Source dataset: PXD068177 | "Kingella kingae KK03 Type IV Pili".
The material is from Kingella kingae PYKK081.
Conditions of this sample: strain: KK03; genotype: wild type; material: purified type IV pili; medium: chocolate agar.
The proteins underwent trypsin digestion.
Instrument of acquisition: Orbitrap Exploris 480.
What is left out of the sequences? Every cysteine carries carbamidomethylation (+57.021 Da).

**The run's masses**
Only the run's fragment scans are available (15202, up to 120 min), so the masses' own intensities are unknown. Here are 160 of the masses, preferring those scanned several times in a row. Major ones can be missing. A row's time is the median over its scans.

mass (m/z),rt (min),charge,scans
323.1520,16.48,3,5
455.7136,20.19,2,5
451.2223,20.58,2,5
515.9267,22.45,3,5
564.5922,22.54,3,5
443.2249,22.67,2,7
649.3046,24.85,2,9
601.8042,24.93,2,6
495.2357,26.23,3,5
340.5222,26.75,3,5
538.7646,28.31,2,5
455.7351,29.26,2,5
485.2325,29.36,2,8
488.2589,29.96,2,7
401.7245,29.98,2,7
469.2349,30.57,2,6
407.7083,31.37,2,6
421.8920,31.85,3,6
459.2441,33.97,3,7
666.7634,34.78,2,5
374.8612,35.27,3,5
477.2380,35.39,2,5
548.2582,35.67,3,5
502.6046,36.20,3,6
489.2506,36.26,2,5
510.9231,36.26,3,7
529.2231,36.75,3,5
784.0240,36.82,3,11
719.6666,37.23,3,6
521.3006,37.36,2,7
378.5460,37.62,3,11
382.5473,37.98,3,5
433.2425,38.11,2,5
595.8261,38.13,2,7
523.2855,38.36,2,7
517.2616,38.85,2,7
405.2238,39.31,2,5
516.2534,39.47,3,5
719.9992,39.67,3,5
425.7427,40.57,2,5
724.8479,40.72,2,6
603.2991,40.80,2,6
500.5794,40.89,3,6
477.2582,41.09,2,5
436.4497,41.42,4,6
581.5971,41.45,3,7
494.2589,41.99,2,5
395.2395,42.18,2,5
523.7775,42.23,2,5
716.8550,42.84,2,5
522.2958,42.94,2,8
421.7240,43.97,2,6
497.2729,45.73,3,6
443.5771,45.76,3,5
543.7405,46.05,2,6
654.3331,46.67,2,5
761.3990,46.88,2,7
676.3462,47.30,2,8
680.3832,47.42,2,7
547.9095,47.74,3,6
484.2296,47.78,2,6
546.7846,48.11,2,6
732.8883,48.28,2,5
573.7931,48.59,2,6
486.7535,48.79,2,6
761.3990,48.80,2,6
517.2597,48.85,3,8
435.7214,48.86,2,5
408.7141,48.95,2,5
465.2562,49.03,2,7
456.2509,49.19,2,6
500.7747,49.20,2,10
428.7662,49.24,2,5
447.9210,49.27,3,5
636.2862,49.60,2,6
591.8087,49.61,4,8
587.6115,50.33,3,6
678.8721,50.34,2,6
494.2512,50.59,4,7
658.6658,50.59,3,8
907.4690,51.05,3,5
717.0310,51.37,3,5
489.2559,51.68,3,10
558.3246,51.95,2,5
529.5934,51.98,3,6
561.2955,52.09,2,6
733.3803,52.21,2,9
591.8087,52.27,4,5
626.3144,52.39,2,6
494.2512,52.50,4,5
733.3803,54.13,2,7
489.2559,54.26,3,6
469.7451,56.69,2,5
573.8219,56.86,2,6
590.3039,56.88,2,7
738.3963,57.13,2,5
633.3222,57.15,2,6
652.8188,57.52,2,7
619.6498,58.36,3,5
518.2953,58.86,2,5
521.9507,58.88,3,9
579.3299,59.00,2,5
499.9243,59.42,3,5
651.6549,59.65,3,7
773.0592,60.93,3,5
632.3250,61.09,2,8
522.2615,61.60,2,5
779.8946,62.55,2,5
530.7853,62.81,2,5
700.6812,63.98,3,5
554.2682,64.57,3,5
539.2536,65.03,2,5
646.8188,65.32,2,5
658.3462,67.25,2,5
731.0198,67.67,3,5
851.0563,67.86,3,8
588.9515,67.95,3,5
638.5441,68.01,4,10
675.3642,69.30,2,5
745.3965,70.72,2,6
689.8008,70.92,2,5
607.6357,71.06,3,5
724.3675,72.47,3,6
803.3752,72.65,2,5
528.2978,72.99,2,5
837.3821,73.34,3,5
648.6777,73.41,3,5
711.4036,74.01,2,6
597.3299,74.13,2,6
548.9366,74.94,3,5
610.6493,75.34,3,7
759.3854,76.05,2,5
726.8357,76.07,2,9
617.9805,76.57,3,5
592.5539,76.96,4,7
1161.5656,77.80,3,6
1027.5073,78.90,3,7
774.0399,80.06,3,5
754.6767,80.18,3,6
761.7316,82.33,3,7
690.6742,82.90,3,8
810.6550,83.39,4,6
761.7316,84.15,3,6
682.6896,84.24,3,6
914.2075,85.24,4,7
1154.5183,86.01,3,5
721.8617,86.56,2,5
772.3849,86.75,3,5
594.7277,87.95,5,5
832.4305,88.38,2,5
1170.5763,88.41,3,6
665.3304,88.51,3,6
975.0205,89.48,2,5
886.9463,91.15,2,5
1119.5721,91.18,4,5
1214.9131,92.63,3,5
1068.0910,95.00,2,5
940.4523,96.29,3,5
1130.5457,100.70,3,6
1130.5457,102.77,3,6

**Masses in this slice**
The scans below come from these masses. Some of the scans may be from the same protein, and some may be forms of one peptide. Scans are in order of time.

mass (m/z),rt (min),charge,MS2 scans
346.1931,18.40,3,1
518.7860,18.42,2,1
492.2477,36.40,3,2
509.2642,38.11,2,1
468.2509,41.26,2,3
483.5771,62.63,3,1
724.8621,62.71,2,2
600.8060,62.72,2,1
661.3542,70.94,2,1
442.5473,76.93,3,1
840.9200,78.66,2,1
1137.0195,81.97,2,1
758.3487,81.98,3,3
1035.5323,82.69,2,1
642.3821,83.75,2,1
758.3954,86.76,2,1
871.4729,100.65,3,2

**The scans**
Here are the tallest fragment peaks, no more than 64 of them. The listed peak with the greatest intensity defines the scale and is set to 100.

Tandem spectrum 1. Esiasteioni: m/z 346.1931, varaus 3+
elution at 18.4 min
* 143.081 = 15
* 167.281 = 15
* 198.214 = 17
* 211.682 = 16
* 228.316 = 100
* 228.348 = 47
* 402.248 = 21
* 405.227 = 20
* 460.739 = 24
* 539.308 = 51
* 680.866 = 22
Annotation:
y3 +LNR 402.248
y4 +H 539.308
y7++ +AAQ 405.227
y8-NH3++ 460.739
Suggested sequence: VQAAQHLNR
Probability: 0.90
Other candidates: none

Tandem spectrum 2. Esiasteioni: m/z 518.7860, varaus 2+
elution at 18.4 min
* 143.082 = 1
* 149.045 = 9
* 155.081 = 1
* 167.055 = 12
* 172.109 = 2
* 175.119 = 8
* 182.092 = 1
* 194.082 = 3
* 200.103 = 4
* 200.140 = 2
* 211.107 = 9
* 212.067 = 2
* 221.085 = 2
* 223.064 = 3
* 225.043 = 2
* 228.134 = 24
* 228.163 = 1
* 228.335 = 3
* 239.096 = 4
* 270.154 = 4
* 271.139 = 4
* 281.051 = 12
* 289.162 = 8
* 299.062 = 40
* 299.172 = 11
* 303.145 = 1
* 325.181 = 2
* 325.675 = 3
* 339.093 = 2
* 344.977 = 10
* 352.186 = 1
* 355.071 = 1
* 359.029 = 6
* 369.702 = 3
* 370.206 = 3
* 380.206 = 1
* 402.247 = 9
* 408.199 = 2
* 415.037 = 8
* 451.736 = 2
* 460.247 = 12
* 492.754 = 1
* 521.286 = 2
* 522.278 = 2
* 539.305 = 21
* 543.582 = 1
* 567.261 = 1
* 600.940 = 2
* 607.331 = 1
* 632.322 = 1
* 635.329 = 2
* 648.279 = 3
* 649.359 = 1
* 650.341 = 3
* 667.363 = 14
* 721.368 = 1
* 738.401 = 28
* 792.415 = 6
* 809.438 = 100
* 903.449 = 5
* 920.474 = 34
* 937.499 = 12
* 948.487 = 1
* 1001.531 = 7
Annotation:
y1 +R 175.119
y2 +N 289.162
y3 +L 402.247
y4 +H 539.305
y4++ 270.154
y5 +Q 667.363
y6 +A 738.401
y6++ 369.702
y7 +A 809.438
y8 +Q 937.499
b2 +VQ 228.134
b3 +A 299.172
b4 +A 370.206
b6 +QH 635.329
y4-NH3 522.278
y5-NH3 650.341
y5-NH3++ 325.675
y6-NH3 721.368
y7-NH3 792.415
y8-NH3 920.474
b2-NH3 211.107
a2 200.140
a6 607.331
internal-AA 143.082
internal-QA-CO 172.109
internal-QA 200.103
internal-QAA 271.139
internal-AAQH 408.199
Suggested sequence: VQAAQHLNR
Probability: 0.99
Other candidates: none

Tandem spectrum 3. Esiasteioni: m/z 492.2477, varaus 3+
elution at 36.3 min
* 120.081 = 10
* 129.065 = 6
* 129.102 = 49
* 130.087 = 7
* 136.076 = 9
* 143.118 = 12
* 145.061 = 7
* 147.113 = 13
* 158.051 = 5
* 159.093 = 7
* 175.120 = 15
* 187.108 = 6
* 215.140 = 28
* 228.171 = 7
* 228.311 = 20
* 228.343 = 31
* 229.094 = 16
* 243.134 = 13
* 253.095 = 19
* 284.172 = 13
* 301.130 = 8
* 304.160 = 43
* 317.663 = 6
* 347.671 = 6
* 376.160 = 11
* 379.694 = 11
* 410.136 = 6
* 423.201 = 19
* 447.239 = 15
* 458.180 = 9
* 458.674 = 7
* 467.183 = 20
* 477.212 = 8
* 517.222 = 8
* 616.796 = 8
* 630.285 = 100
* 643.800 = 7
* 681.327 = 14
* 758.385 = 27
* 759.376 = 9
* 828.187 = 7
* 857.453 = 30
Annotation:
y1 +R 175.120
y2 +E 304.160
y5 +PND 630.285
y6 +K 758.385
y6++ 379.694
y7 +V 857.453
y10++ +NNF 616.796
y11++ +E 681.327
b2 +IE 243.134
a2 215.140
internal-VK 228.171
internal-NN 229.094
internal-NNF 376.160
imm(F) 120.081
Suggested sequence: IENNFVKPNDER
Probability: 0.99
Other candidates: none

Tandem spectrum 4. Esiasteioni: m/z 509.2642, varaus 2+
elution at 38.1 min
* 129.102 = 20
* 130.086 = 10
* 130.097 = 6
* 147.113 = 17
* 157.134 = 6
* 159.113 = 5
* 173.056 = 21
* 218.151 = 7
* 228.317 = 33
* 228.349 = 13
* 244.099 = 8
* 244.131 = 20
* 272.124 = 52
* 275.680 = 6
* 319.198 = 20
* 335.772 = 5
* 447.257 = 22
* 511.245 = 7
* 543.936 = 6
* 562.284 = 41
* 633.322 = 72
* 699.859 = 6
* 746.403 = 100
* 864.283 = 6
Annotation:
y1 +K 147.113
y2 +A 218.151
y3 +T 319.198
y5 +GA 447.257
y6 +D 562.284
y7 +A 633.322
y8 +L 746.403
b2 +DG 173.056
b3 +V 272.124
y1-H2O 129.102
y1-NH3 130.086
a3 244.131
Suggested sequence: DGVLADGATAK
Probability: 0.99
Other candidates: none

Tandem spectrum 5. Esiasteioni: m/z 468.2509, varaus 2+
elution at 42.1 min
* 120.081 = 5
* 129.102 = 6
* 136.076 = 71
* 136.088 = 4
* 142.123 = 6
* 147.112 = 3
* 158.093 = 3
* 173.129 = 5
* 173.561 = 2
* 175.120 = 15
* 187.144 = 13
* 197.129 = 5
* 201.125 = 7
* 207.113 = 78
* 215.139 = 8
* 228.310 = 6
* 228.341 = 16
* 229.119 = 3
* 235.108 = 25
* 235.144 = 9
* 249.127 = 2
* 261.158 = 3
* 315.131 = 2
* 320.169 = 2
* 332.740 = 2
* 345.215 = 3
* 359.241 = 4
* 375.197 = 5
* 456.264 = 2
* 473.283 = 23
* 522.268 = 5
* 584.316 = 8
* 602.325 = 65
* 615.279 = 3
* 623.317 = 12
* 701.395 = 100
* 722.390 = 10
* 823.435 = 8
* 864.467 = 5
Annotation:
y1 +R 175.120
y3 +AL 359.241
y4 +N 473.283
y5 +E 602.325
y6 +V 701.395
y7 +Y 864.467
b2 +AY 235.108
y1-NH3 158.093
y5-H2O 584.316
a2 207.113
internal-VE-CO 201.125
internal-VE 229.119
internal-ENA 315.131
imm(Y) 136.076
Suggested sequence: AYVENALR
Probability: 0.99
Other candidates: none
Probably mixed in: ITVTFNNK [z=2] - y1 147.112, b2 215.139, y2 261.158, y3 375.197, y4 522.268, y5 623.317, y7 823.435

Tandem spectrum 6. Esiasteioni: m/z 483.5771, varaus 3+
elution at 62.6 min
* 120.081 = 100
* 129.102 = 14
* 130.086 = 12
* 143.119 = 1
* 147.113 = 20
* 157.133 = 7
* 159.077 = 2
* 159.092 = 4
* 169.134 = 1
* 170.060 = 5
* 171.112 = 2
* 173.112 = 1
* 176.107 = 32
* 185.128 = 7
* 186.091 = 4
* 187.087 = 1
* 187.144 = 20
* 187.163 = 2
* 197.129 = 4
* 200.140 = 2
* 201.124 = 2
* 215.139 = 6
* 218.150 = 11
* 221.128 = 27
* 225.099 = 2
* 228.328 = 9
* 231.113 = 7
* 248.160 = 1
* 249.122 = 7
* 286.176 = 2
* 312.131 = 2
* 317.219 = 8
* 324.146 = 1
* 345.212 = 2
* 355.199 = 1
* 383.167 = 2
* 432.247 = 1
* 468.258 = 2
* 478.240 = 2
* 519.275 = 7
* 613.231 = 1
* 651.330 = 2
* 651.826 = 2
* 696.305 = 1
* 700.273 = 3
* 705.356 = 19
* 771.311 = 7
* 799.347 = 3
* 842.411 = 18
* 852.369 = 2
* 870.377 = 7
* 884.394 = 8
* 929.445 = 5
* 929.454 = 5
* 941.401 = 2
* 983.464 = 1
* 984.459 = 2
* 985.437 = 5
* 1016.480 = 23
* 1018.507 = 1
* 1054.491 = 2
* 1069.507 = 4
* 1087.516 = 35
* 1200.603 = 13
Annotation:
y1 +K 147.113
y2 +A 218.150
y3 +V 317.219
y4 +D 432.247
y5 +S 519.275
y6 +W 705.356
y7 +H 842.411
y8 +S 929.445
y9 +S 1016.480
y10 +A 1087.516
y11 +L 1200.603
y12++ +T 651.330
b2 +FT 249.122
y1-H2O 129.102
y1-NH3 130.086
y2-H2O 200.140
y2-NH3 201.124
y10-H2O 1069.507
b2-H2O 231.113
a2 221.128
internal-VA-CO 143.119
internal-LA-CO 157.133
internal-AS 159.077
internal-VA 171.112
internal-LA 185.128
internal-TL-CO 187.144
internal-TL-H2O 197.129
internal-TL 215.139
internal-SH 225.099
internal-TLA 286.176
internal-SSH 312.131
internal-HW 324.146
internal-ASSH 383.167
imm(F) 120.081
imm(W) 159.092
y12++ isotope 651.826
Suggested sequence: FTLASSHWSDVAK
Probability: 0.99
Other candidates: none

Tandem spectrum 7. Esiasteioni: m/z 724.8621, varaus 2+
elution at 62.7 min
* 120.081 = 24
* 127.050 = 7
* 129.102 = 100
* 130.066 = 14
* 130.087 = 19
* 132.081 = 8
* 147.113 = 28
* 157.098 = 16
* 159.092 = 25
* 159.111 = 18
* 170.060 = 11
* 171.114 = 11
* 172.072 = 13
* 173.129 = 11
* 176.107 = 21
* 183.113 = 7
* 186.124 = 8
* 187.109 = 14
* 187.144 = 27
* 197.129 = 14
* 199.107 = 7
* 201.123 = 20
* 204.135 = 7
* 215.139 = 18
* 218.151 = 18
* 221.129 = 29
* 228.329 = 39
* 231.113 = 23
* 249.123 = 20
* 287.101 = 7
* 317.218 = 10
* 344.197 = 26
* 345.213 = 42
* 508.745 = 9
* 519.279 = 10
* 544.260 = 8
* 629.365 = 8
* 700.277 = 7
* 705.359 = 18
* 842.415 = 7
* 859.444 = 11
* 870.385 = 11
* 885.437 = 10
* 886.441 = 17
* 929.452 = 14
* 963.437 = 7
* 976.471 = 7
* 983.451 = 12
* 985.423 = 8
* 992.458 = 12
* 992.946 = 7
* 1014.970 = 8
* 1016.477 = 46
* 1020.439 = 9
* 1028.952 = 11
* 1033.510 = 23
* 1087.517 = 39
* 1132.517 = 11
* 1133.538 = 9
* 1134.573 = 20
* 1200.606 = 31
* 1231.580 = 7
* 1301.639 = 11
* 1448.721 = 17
The same neutral mass as scan 6, in a different charge state and at about the same time. Shared peaks include scan 6's y3, y5, y6, y7, y8, y9, y10 and y11.
Annotation:
y1 +K 147.113
y2 +A 218.151
y3 +V 317.218
y5 +SD 519.279
y6 +W 705.359
y7 +H 842.415
y8 +S 929.452
y9 +S 1016.477
y9++ 508.745
y10 +A 1087.517
y10++ 544.260
y11 +L 1200.606
y12 +T 1301.639
b2 +FT 249.123
b10 1132.517
b11 +V 1231.580
y1-H2O 129.102
y1-NH3 130.087
y2-NH3 201.123
b2-H2O 231.113
b3-H2O 344.197
a2 221.129
p 1448.721
internal-VA 171.114
internal-TL-CO 187.144
internal-TL-H2O 197.129
internal-TL 215.139
imm(F) 120.081
imm(W) 159.092
Suggested sequence: FTLASSHWSDVAK
Probability: 0.99
Other candidates: none

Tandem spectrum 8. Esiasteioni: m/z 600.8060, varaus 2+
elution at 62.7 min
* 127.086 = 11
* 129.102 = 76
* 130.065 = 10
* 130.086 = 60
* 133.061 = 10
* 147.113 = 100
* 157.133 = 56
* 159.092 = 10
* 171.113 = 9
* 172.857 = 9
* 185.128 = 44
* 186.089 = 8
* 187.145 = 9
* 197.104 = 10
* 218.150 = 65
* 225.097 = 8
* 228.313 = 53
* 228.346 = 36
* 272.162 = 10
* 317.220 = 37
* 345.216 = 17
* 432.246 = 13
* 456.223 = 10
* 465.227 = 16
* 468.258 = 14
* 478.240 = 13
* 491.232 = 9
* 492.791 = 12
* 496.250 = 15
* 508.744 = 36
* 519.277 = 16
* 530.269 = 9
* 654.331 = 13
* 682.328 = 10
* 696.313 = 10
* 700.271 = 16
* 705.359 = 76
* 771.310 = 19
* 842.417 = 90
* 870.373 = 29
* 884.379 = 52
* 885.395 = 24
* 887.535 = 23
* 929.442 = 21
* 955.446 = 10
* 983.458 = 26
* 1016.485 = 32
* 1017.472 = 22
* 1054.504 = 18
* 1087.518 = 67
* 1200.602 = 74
Relative to scan 6, the neutral mass is about 248.11 Da lighter. Recurring here: that scan's y3, y4, y5, y6, y7, y8, y9 and y10.
Annotation:
y1 +K 147.113
y2 +A 218.150
y3 +V 317.220
y4 +D 432.246
y5 +S 519.277
y6 +W 705.359
y7 +H 842.417
y8 +S 929.442
y8++ 465.227
y9 +S 1016.485
y9++ 508.744
y10 +A 1087.518
b2 +LA 185.128
b3 +S 272.162
b5 +SH 496.250
b6 +W 682.328
b8 +SD 884.379
b9 +V 983.458
b10 +A 1054.504
y1-H2O 129.102
y1-NH3 130.086
y8-H2O++ 456.223
b5-H2O 478.240
a2 157.133
a5 468.258
a6 654.331
p 1200.602
internal-VA 171.113
internal-SH-CO 197.104
internal-SH 225.097
imm(W) 159.092
Suggested sequence: LASSHWSDVAK
Probability: 0.99
Other candidates: none

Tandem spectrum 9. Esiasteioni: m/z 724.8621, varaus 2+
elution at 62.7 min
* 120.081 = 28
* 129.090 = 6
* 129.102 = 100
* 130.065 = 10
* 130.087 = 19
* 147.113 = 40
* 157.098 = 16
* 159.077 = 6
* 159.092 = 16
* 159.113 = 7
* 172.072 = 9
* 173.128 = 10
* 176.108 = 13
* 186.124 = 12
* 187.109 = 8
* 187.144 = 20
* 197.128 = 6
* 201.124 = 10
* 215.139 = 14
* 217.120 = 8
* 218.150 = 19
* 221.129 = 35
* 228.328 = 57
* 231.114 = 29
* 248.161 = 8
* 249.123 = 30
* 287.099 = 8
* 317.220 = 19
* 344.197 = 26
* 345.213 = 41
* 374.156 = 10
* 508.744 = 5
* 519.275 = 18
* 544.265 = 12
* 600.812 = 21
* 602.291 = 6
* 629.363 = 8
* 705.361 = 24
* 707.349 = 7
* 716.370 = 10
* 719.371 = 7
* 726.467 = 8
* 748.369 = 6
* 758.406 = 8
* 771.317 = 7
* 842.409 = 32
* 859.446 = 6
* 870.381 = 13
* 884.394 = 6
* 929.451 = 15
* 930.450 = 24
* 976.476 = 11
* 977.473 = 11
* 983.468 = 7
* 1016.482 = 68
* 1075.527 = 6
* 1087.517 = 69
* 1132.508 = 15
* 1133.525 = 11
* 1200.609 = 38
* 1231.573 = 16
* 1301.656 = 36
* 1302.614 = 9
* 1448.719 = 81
Same precursor as scan 7 and at about the same time. The peaks in common include scan 7's y7, y8, y9, y9++, y10, y10++, y11 and y12.
Annotation:
y1 +K 147.113
y2 +A 218.150
y3 +V 317.220
y5 +SD 519.275
y6 +W 705.361
y7 +H 842.409
y8 +S 929.451
y9 +S 1016.482
y9++ 508.744
y10 +A 1087.517
y10++ 544.265
y11 +L 1200.609
y11++ 600.812
y12 +T 1301.656
b2 +FT 249.123
b8 930.450
b10 +SD 1132.508
b11 +V 1231.573
b12 +A 1302.614
y1-H2O 129.102
y1-NH3 130.087
y2-NH3 201.124
b2-H2O 231.114
b3-H2O 344.197
a2 221.129
p 1448.719
internal-AS 159.077
internal-TL-CO 187.144
internal-TL-H2O 197.128
internal-TL 215.139
imm(F) 120.081
imm(W) 159.092
Suggested sequence: FTLASSHWSDVAK
Probability: 0.99
Other candidates: none

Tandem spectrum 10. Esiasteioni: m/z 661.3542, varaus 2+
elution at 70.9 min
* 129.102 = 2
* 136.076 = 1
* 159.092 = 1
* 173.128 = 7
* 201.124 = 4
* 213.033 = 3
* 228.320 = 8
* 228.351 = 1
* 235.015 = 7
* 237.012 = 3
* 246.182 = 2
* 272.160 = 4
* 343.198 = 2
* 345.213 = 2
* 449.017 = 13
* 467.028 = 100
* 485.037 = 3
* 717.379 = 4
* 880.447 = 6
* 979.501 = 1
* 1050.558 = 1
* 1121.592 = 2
Annotation: no assignments
Suggested sequence: unidentified

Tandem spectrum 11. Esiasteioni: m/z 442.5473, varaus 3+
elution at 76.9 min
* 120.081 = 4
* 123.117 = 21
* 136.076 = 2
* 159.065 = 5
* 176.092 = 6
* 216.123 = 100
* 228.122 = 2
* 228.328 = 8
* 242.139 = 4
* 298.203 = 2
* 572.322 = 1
Annotation:
y4 572.322
imm(F) 120.081
imm(Y) 136.076
Suggested sequence: DGFYDGVIFHR
Probability: 0.60
Other candidates: none

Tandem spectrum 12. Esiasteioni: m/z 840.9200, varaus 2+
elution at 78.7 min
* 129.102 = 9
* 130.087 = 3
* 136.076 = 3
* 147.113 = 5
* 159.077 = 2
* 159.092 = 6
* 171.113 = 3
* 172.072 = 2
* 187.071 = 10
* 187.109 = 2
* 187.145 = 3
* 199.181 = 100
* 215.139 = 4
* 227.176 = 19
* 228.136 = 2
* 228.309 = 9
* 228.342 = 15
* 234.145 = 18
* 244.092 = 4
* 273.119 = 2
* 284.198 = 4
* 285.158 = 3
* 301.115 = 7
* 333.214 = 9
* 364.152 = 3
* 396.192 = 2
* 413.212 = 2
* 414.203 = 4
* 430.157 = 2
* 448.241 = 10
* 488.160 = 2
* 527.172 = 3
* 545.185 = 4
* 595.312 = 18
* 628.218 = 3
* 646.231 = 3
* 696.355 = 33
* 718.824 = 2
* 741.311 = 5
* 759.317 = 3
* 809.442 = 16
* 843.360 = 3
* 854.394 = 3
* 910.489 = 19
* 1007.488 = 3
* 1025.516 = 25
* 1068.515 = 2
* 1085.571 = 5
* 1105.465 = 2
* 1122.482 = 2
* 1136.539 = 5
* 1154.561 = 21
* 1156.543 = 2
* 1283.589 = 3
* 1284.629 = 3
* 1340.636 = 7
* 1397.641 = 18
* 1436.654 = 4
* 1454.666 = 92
Annotation:
y1 +K 147.113
y2 +S 234.145
y3 +V 333.214
y4 +D 448.241
y5 +F 595.312
y6 +T 696.355
y7 +L 809.442
y8 +T 910.489
y9 +D 1025.516
y10 +E 1154.561
y13 +GGE 1397.641
y14 +G 1454.666
b2 +LI 227.176
b3 +G 284.198
y1-H2O 129.102
y1-NH3 130.087
y10-H2O 1136.539
y14-H2O 1436.654
b9-H2O 854.394
b11-H2O 1068.515
a2 199.181
internal-GE-CO 159.077
internal-IG 171.113
internal-GGG 172.072
internal-GE 187.071
internal-VS 187.109
internal-TL-CO 187.145
internal-TL 215.139
internal-IGG 228.136
internal-GGE 244.092
internal-IGGG 285.158
internal-GGGE 301.115
internal-TFD 364.152
Suggested sequence: LIGGGEEDTLTFDVSK
Probability: 0.99
Other candidates: none

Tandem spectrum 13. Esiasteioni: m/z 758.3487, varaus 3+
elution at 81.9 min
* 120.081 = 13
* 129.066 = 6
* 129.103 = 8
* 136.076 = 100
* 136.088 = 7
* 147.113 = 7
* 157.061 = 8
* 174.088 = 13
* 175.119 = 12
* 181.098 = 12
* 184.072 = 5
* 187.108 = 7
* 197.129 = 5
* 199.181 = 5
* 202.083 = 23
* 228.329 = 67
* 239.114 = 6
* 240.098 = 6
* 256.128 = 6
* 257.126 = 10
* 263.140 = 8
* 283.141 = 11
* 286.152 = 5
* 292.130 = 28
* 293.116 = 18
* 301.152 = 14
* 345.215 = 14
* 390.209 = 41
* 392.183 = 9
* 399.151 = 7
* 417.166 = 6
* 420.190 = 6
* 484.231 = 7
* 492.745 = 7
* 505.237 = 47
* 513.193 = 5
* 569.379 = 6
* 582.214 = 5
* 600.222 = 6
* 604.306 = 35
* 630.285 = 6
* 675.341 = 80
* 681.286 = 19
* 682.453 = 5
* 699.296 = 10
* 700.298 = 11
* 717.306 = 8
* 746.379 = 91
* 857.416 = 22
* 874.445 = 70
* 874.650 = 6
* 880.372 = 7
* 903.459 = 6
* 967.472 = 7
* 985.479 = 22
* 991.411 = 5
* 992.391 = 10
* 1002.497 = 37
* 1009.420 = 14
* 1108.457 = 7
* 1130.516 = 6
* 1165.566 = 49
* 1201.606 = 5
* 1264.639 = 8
Annotation:
y1 +R 175.119
y3 +SQ 390.209
y4 +D 505.237
y5 +V 604.306
y6 +A 675.341
y7 +A 746.379
y8 +Q 874.445
y9 +Q 1002.497
y10 +Y 1165.566
y11 +V 1264.639
b2 +NS 202.083
b3 +V 301.152
b7 717.306
b8 +Y 880.372
b9 +E 1009.420
y2-NH3 286.152
y8-NH3 857.416
y9-NH3 985.479
y9-H2O++ 492.745
b2-H2O 184.072
b3-H2O 283.141
b4-NH3 399.151
b5-H2O 513.193
b6-H2O 600.222
b7-H2O 699.296
b9-H2O 991.411
b9-NH3 992.391
a2 174.088
internal-SV 187.108
internal-QQ 257.126
internal-VY 263.140
internal-YQ 292.130
internal-YE 293.116
internal-VYE 392.183
internal-SVDD 417.166
internal-YQQ 420.190
imm(Y) 136.076
Suggested sequence: NSVDDSVYEVYQQAAVDSQR
Probability: 0.99
Other candidates: none

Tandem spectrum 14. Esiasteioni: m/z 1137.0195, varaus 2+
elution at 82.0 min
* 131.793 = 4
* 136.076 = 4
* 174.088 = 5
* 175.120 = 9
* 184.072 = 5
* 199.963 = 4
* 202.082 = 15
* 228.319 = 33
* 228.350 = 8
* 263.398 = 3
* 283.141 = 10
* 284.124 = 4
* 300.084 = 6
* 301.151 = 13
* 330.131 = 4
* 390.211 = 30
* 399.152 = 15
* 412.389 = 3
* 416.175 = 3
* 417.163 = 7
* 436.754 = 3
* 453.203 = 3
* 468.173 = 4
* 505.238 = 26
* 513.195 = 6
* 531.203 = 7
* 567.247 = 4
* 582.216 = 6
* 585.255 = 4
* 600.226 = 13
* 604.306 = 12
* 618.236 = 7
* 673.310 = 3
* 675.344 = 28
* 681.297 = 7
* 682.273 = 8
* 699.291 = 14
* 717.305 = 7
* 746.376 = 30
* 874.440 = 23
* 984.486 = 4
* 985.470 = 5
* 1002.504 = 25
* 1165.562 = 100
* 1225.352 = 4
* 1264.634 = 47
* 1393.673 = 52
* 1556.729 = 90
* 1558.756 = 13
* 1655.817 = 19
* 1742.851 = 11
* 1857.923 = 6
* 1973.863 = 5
Same neutral mass as scan 13, in a different charge state and at about the same time. Recurring here: that scan's y4, y5, y6, y7, y8, y9, y10 and y11.
Annotation:
y1 +R 175.120
y3 +SQ 390.211
y4 +D 505.238
y5 +V 604.306
y6 +A 675.344
y7 +A 746.376
y8 +Q 874.440
y9 +Q 1002.504
y10 +Y 1165.562
y11 +V 1264.634
y12 +E 1393.673
y13 +Y 1556.729
y14 +V 1655.817
y15 +S 1742.851
b2 +NS 202.082
b3 +V 301.151
b4 +D 416.175
b5 +D 531.203
b6 +S 618.236
b7 +V 717.305
y9-H2O 984.486
y9-NH3 985.470
b2-H2O 184.072
b3-H2O 283.141
b3-NH3 284.124
b4-NH3 399.152
b5-H2O 513.195
b6-H2O 600.226
b7-H2O 699.291
a2 174.088
internal-VDD 330.131
internal-SVDD 417.163
imm(Y) 136.076
Suggested sequence: NSVDDSVYEVYQQAAVDSQR
Probability: 0.99
Other candidates: none

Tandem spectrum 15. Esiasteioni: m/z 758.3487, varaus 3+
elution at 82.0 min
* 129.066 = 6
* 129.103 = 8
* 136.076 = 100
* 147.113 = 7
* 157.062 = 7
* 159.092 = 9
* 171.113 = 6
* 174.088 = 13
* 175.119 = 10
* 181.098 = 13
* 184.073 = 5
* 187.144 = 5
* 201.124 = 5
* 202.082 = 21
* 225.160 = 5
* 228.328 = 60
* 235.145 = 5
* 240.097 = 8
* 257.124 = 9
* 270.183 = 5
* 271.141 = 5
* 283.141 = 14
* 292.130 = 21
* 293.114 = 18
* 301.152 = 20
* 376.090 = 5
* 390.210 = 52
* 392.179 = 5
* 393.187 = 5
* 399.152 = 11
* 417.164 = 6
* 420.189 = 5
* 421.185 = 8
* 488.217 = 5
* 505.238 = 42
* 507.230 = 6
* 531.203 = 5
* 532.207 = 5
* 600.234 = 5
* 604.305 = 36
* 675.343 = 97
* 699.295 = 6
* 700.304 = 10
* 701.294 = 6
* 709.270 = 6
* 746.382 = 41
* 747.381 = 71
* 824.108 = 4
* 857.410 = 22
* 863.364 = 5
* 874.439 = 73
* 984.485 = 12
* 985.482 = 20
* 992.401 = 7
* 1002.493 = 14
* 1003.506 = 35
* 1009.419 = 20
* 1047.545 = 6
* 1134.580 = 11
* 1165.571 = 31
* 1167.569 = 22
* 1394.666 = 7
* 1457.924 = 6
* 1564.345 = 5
The same precursor as scan 13 and at about the same time. The peaks in common include that scan's y3, y4, y5, y6, y7, y8, y9 and y10.
Annotation:
y1 +R 175.119
y3 +SQ 390.210
y4 +D 505.238
y5 +V 604.305
y6 +A 675.343
y7 +A 746.382
y8 +Q 874.439
y9 +Q 1002.493
y10 +Y 1165.571
b2 +NS 202.082
b3 +V 301.152
b5 +DD 531.203
b9 1009.419
y4-NH3 488.217
y8-NH3 857.410
y9-H2O 984.485
y9-NH3 985.482
b2-H2O 184.073
b3-H2O 283.141
b4-NH3 399.152
b6-H2O 600.234
b7-H2O 699.295
a2 174.088
internal-AV 171.113
internal-QQ 257.124
internal-QAA 271.141
internal-YQ 292.130
internal-YE 293.114
internal-SVDD 417.164
internal-YQQ 420.189
imm(Y) 136.076
Suggested sequence: NSVDDSVYEVYQQAAVDSQR
Probability: 0.99
Other candidates: none

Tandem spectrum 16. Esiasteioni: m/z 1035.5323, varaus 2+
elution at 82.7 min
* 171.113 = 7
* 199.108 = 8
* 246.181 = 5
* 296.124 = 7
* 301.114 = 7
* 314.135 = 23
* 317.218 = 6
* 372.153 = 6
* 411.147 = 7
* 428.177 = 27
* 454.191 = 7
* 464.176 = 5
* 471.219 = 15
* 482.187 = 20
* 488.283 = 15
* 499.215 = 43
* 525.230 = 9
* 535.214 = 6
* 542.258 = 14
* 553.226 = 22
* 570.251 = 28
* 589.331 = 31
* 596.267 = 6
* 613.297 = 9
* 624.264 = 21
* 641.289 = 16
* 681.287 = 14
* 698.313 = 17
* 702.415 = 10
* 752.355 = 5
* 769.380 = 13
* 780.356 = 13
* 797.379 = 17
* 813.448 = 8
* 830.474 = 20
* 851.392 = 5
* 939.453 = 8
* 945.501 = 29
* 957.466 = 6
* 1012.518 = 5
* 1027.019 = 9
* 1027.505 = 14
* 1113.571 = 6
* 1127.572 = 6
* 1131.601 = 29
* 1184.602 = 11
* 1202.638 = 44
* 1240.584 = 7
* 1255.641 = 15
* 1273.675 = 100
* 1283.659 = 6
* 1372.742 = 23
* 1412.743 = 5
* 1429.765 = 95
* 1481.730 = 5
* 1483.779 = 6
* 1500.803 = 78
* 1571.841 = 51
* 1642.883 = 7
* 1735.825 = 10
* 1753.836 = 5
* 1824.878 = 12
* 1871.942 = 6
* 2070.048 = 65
Annotation: no assignments
Suggested sequence: unidentified

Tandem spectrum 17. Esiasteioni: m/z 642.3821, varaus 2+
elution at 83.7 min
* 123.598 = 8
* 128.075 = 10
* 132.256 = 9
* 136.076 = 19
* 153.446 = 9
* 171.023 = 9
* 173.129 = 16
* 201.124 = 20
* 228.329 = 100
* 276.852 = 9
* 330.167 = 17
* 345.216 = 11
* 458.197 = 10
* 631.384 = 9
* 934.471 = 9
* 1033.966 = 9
Annotation:
y6 631.384
b2 +SL 201.124
b3 +E 330.167
a2 173.129
Suggested sequence: SLELPLAVVTNK
Probability: 0.80
Other candidates: none

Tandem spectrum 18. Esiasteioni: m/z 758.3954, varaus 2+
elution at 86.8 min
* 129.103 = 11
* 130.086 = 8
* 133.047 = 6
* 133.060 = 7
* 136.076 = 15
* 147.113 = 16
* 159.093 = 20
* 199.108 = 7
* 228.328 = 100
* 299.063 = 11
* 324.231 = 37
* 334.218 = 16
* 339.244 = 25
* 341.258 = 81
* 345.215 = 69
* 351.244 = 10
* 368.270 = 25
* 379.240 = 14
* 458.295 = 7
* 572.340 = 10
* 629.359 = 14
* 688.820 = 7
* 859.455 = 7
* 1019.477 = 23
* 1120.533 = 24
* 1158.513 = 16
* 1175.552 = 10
Annotation: no assignments
Suggested sequence: unassigned

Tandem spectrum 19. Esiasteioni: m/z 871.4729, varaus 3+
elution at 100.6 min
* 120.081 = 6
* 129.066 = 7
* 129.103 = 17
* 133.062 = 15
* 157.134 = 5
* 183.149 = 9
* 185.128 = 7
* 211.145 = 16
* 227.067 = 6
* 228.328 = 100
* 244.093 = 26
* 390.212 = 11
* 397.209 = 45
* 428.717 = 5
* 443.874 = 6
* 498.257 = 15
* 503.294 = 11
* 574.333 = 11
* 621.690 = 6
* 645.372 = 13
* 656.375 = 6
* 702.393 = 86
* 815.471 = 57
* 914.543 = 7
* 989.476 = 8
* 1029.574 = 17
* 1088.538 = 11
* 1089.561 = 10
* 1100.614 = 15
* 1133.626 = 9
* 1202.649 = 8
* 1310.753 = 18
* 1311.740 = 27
Annotation:
y4 390.212
y5 +I 503.294
y6 +A 574.333
y7 +A 645.372
y8 +G 702.393
y9 +L 815.471
y10 +V 914.543
y11 +D 1029.574
y12 +A 1100.614
y14 +PL 1310.753
b2 +AL 185.128
b10 989.476
b11 +V 1088.538
y23-H2O++ 1133.626
a2 157.134
internal-GA 129.066
internal-PL-CO 183.149
internal-PL 211.145
internal-PLAD 397.209
imm(F) 120.081
Suggested sequence: ALGSAEQFNAVLTPLADVLGAAIGASR
Probability: 0.99
Other candidates: none

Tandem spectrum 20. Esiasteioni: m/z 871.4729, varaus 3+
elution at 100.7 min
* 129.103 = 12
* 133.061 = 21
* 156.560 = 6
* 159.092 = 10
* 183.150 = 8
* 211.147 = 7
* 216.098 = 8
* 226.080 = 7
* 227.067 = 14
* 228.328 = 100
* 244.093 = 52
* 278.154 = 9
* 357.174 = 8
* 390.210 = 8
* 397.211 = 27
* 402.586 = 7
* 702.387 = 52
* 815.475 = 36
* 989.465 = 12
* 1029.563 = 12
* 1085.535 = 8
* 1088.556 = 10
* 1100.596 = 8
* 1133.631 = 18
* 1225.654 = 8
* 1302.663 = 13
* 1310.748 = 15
The same precursor as scan 19 and at about the same time. Recurring here: that scan's b10, b11, y4, y8, y9, y11, y12 and y14.
Annotation:
y4 390.210
y8 702.387
y9 +L 815.475
y11 +DV 1029.563
y12 +A 1100.596
y14 +PL 1310.748
b10 989.465
b11 +V 1088.556
b13 +LT 1302.663
y23-H2O++ 1133.631
internal-GSA 216.098
Suggested sequence: ALGSAEQFNAVLTPLADVLGAAIGASR
Probability: 0.90
Other candidates: none

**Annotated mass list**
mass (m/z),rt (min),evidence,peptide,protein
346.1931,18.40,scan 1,VQAAQHLNR,Lipoprotein (A0AAX2J2H4)
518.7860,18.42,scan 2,VQAAQHLNR,Lipoprotein (A0AAX2J2H4)
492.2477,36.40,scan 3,IENNFVKPNDER,azu
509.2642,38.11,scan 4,DGVLADGATAK,azu
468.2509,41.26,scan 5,AYVENALR,Lipoprotein (A0AAX2J2H4)
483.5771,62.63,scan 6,FTLASSHWSDVAK,Lipoprotein (A0AAX2J2H4)
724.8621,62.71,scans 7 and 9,FTLASSHWSDVAK,Lipoprotein (A0AAX2J2H4)
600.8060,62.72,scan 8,LASSHWSDVAK,Lipoprotein (A0AAX2J2H4)
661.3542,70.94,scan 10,unknown,-
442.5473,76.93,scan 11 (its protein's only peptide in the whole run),DGFYDGVIFHR (uncertain),"Peptidyl-prolyl cis-trans isomerase (A0AAX2J5C3), if the peptide is right (rests on one peptide)"
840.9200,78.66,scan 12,LIGGGEEDTLTFDVSK,azu
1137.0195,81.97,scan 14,NSVDDSVYEVYQQAAVDSQR,Lipoprotein (A0AAX2J2H4)
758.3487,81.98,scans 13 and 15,NSVDDSVYEVYQQAAVDSQR,Lipoprotein (A0AAX2J2H4)
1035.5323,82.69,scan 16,unknown,-
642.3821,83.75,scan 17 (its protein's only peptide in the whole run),SLELPLAVVTNK (uncertain),"Phosphoglycolate phosphatase (A0AAX2J450), if the peptide is right (rests on one peptide)"
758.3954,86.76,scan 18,unknown,-
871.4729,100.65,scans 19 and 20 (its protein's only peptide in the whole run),ALGSAEQFNAVLTPLADVLGAAIGASR,etfA (rests on one peptide)

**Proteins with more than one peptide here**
- Scans 1, 2, 5, 6, 7, 8, 9, 13, 14 and 15: 5 peptides of Lipoprotein (NCTC10529_00882, A0AAX2J2H4). These scans cover residues 40-52, 72-80, 89-108 and 118-125 of its 157 residues.
- Scans 3, 4 and 12: 3 peptides of Azurin (azu, A0AAX2J357). These scans cover residues 140-162 and 169-184 of its 212 residues.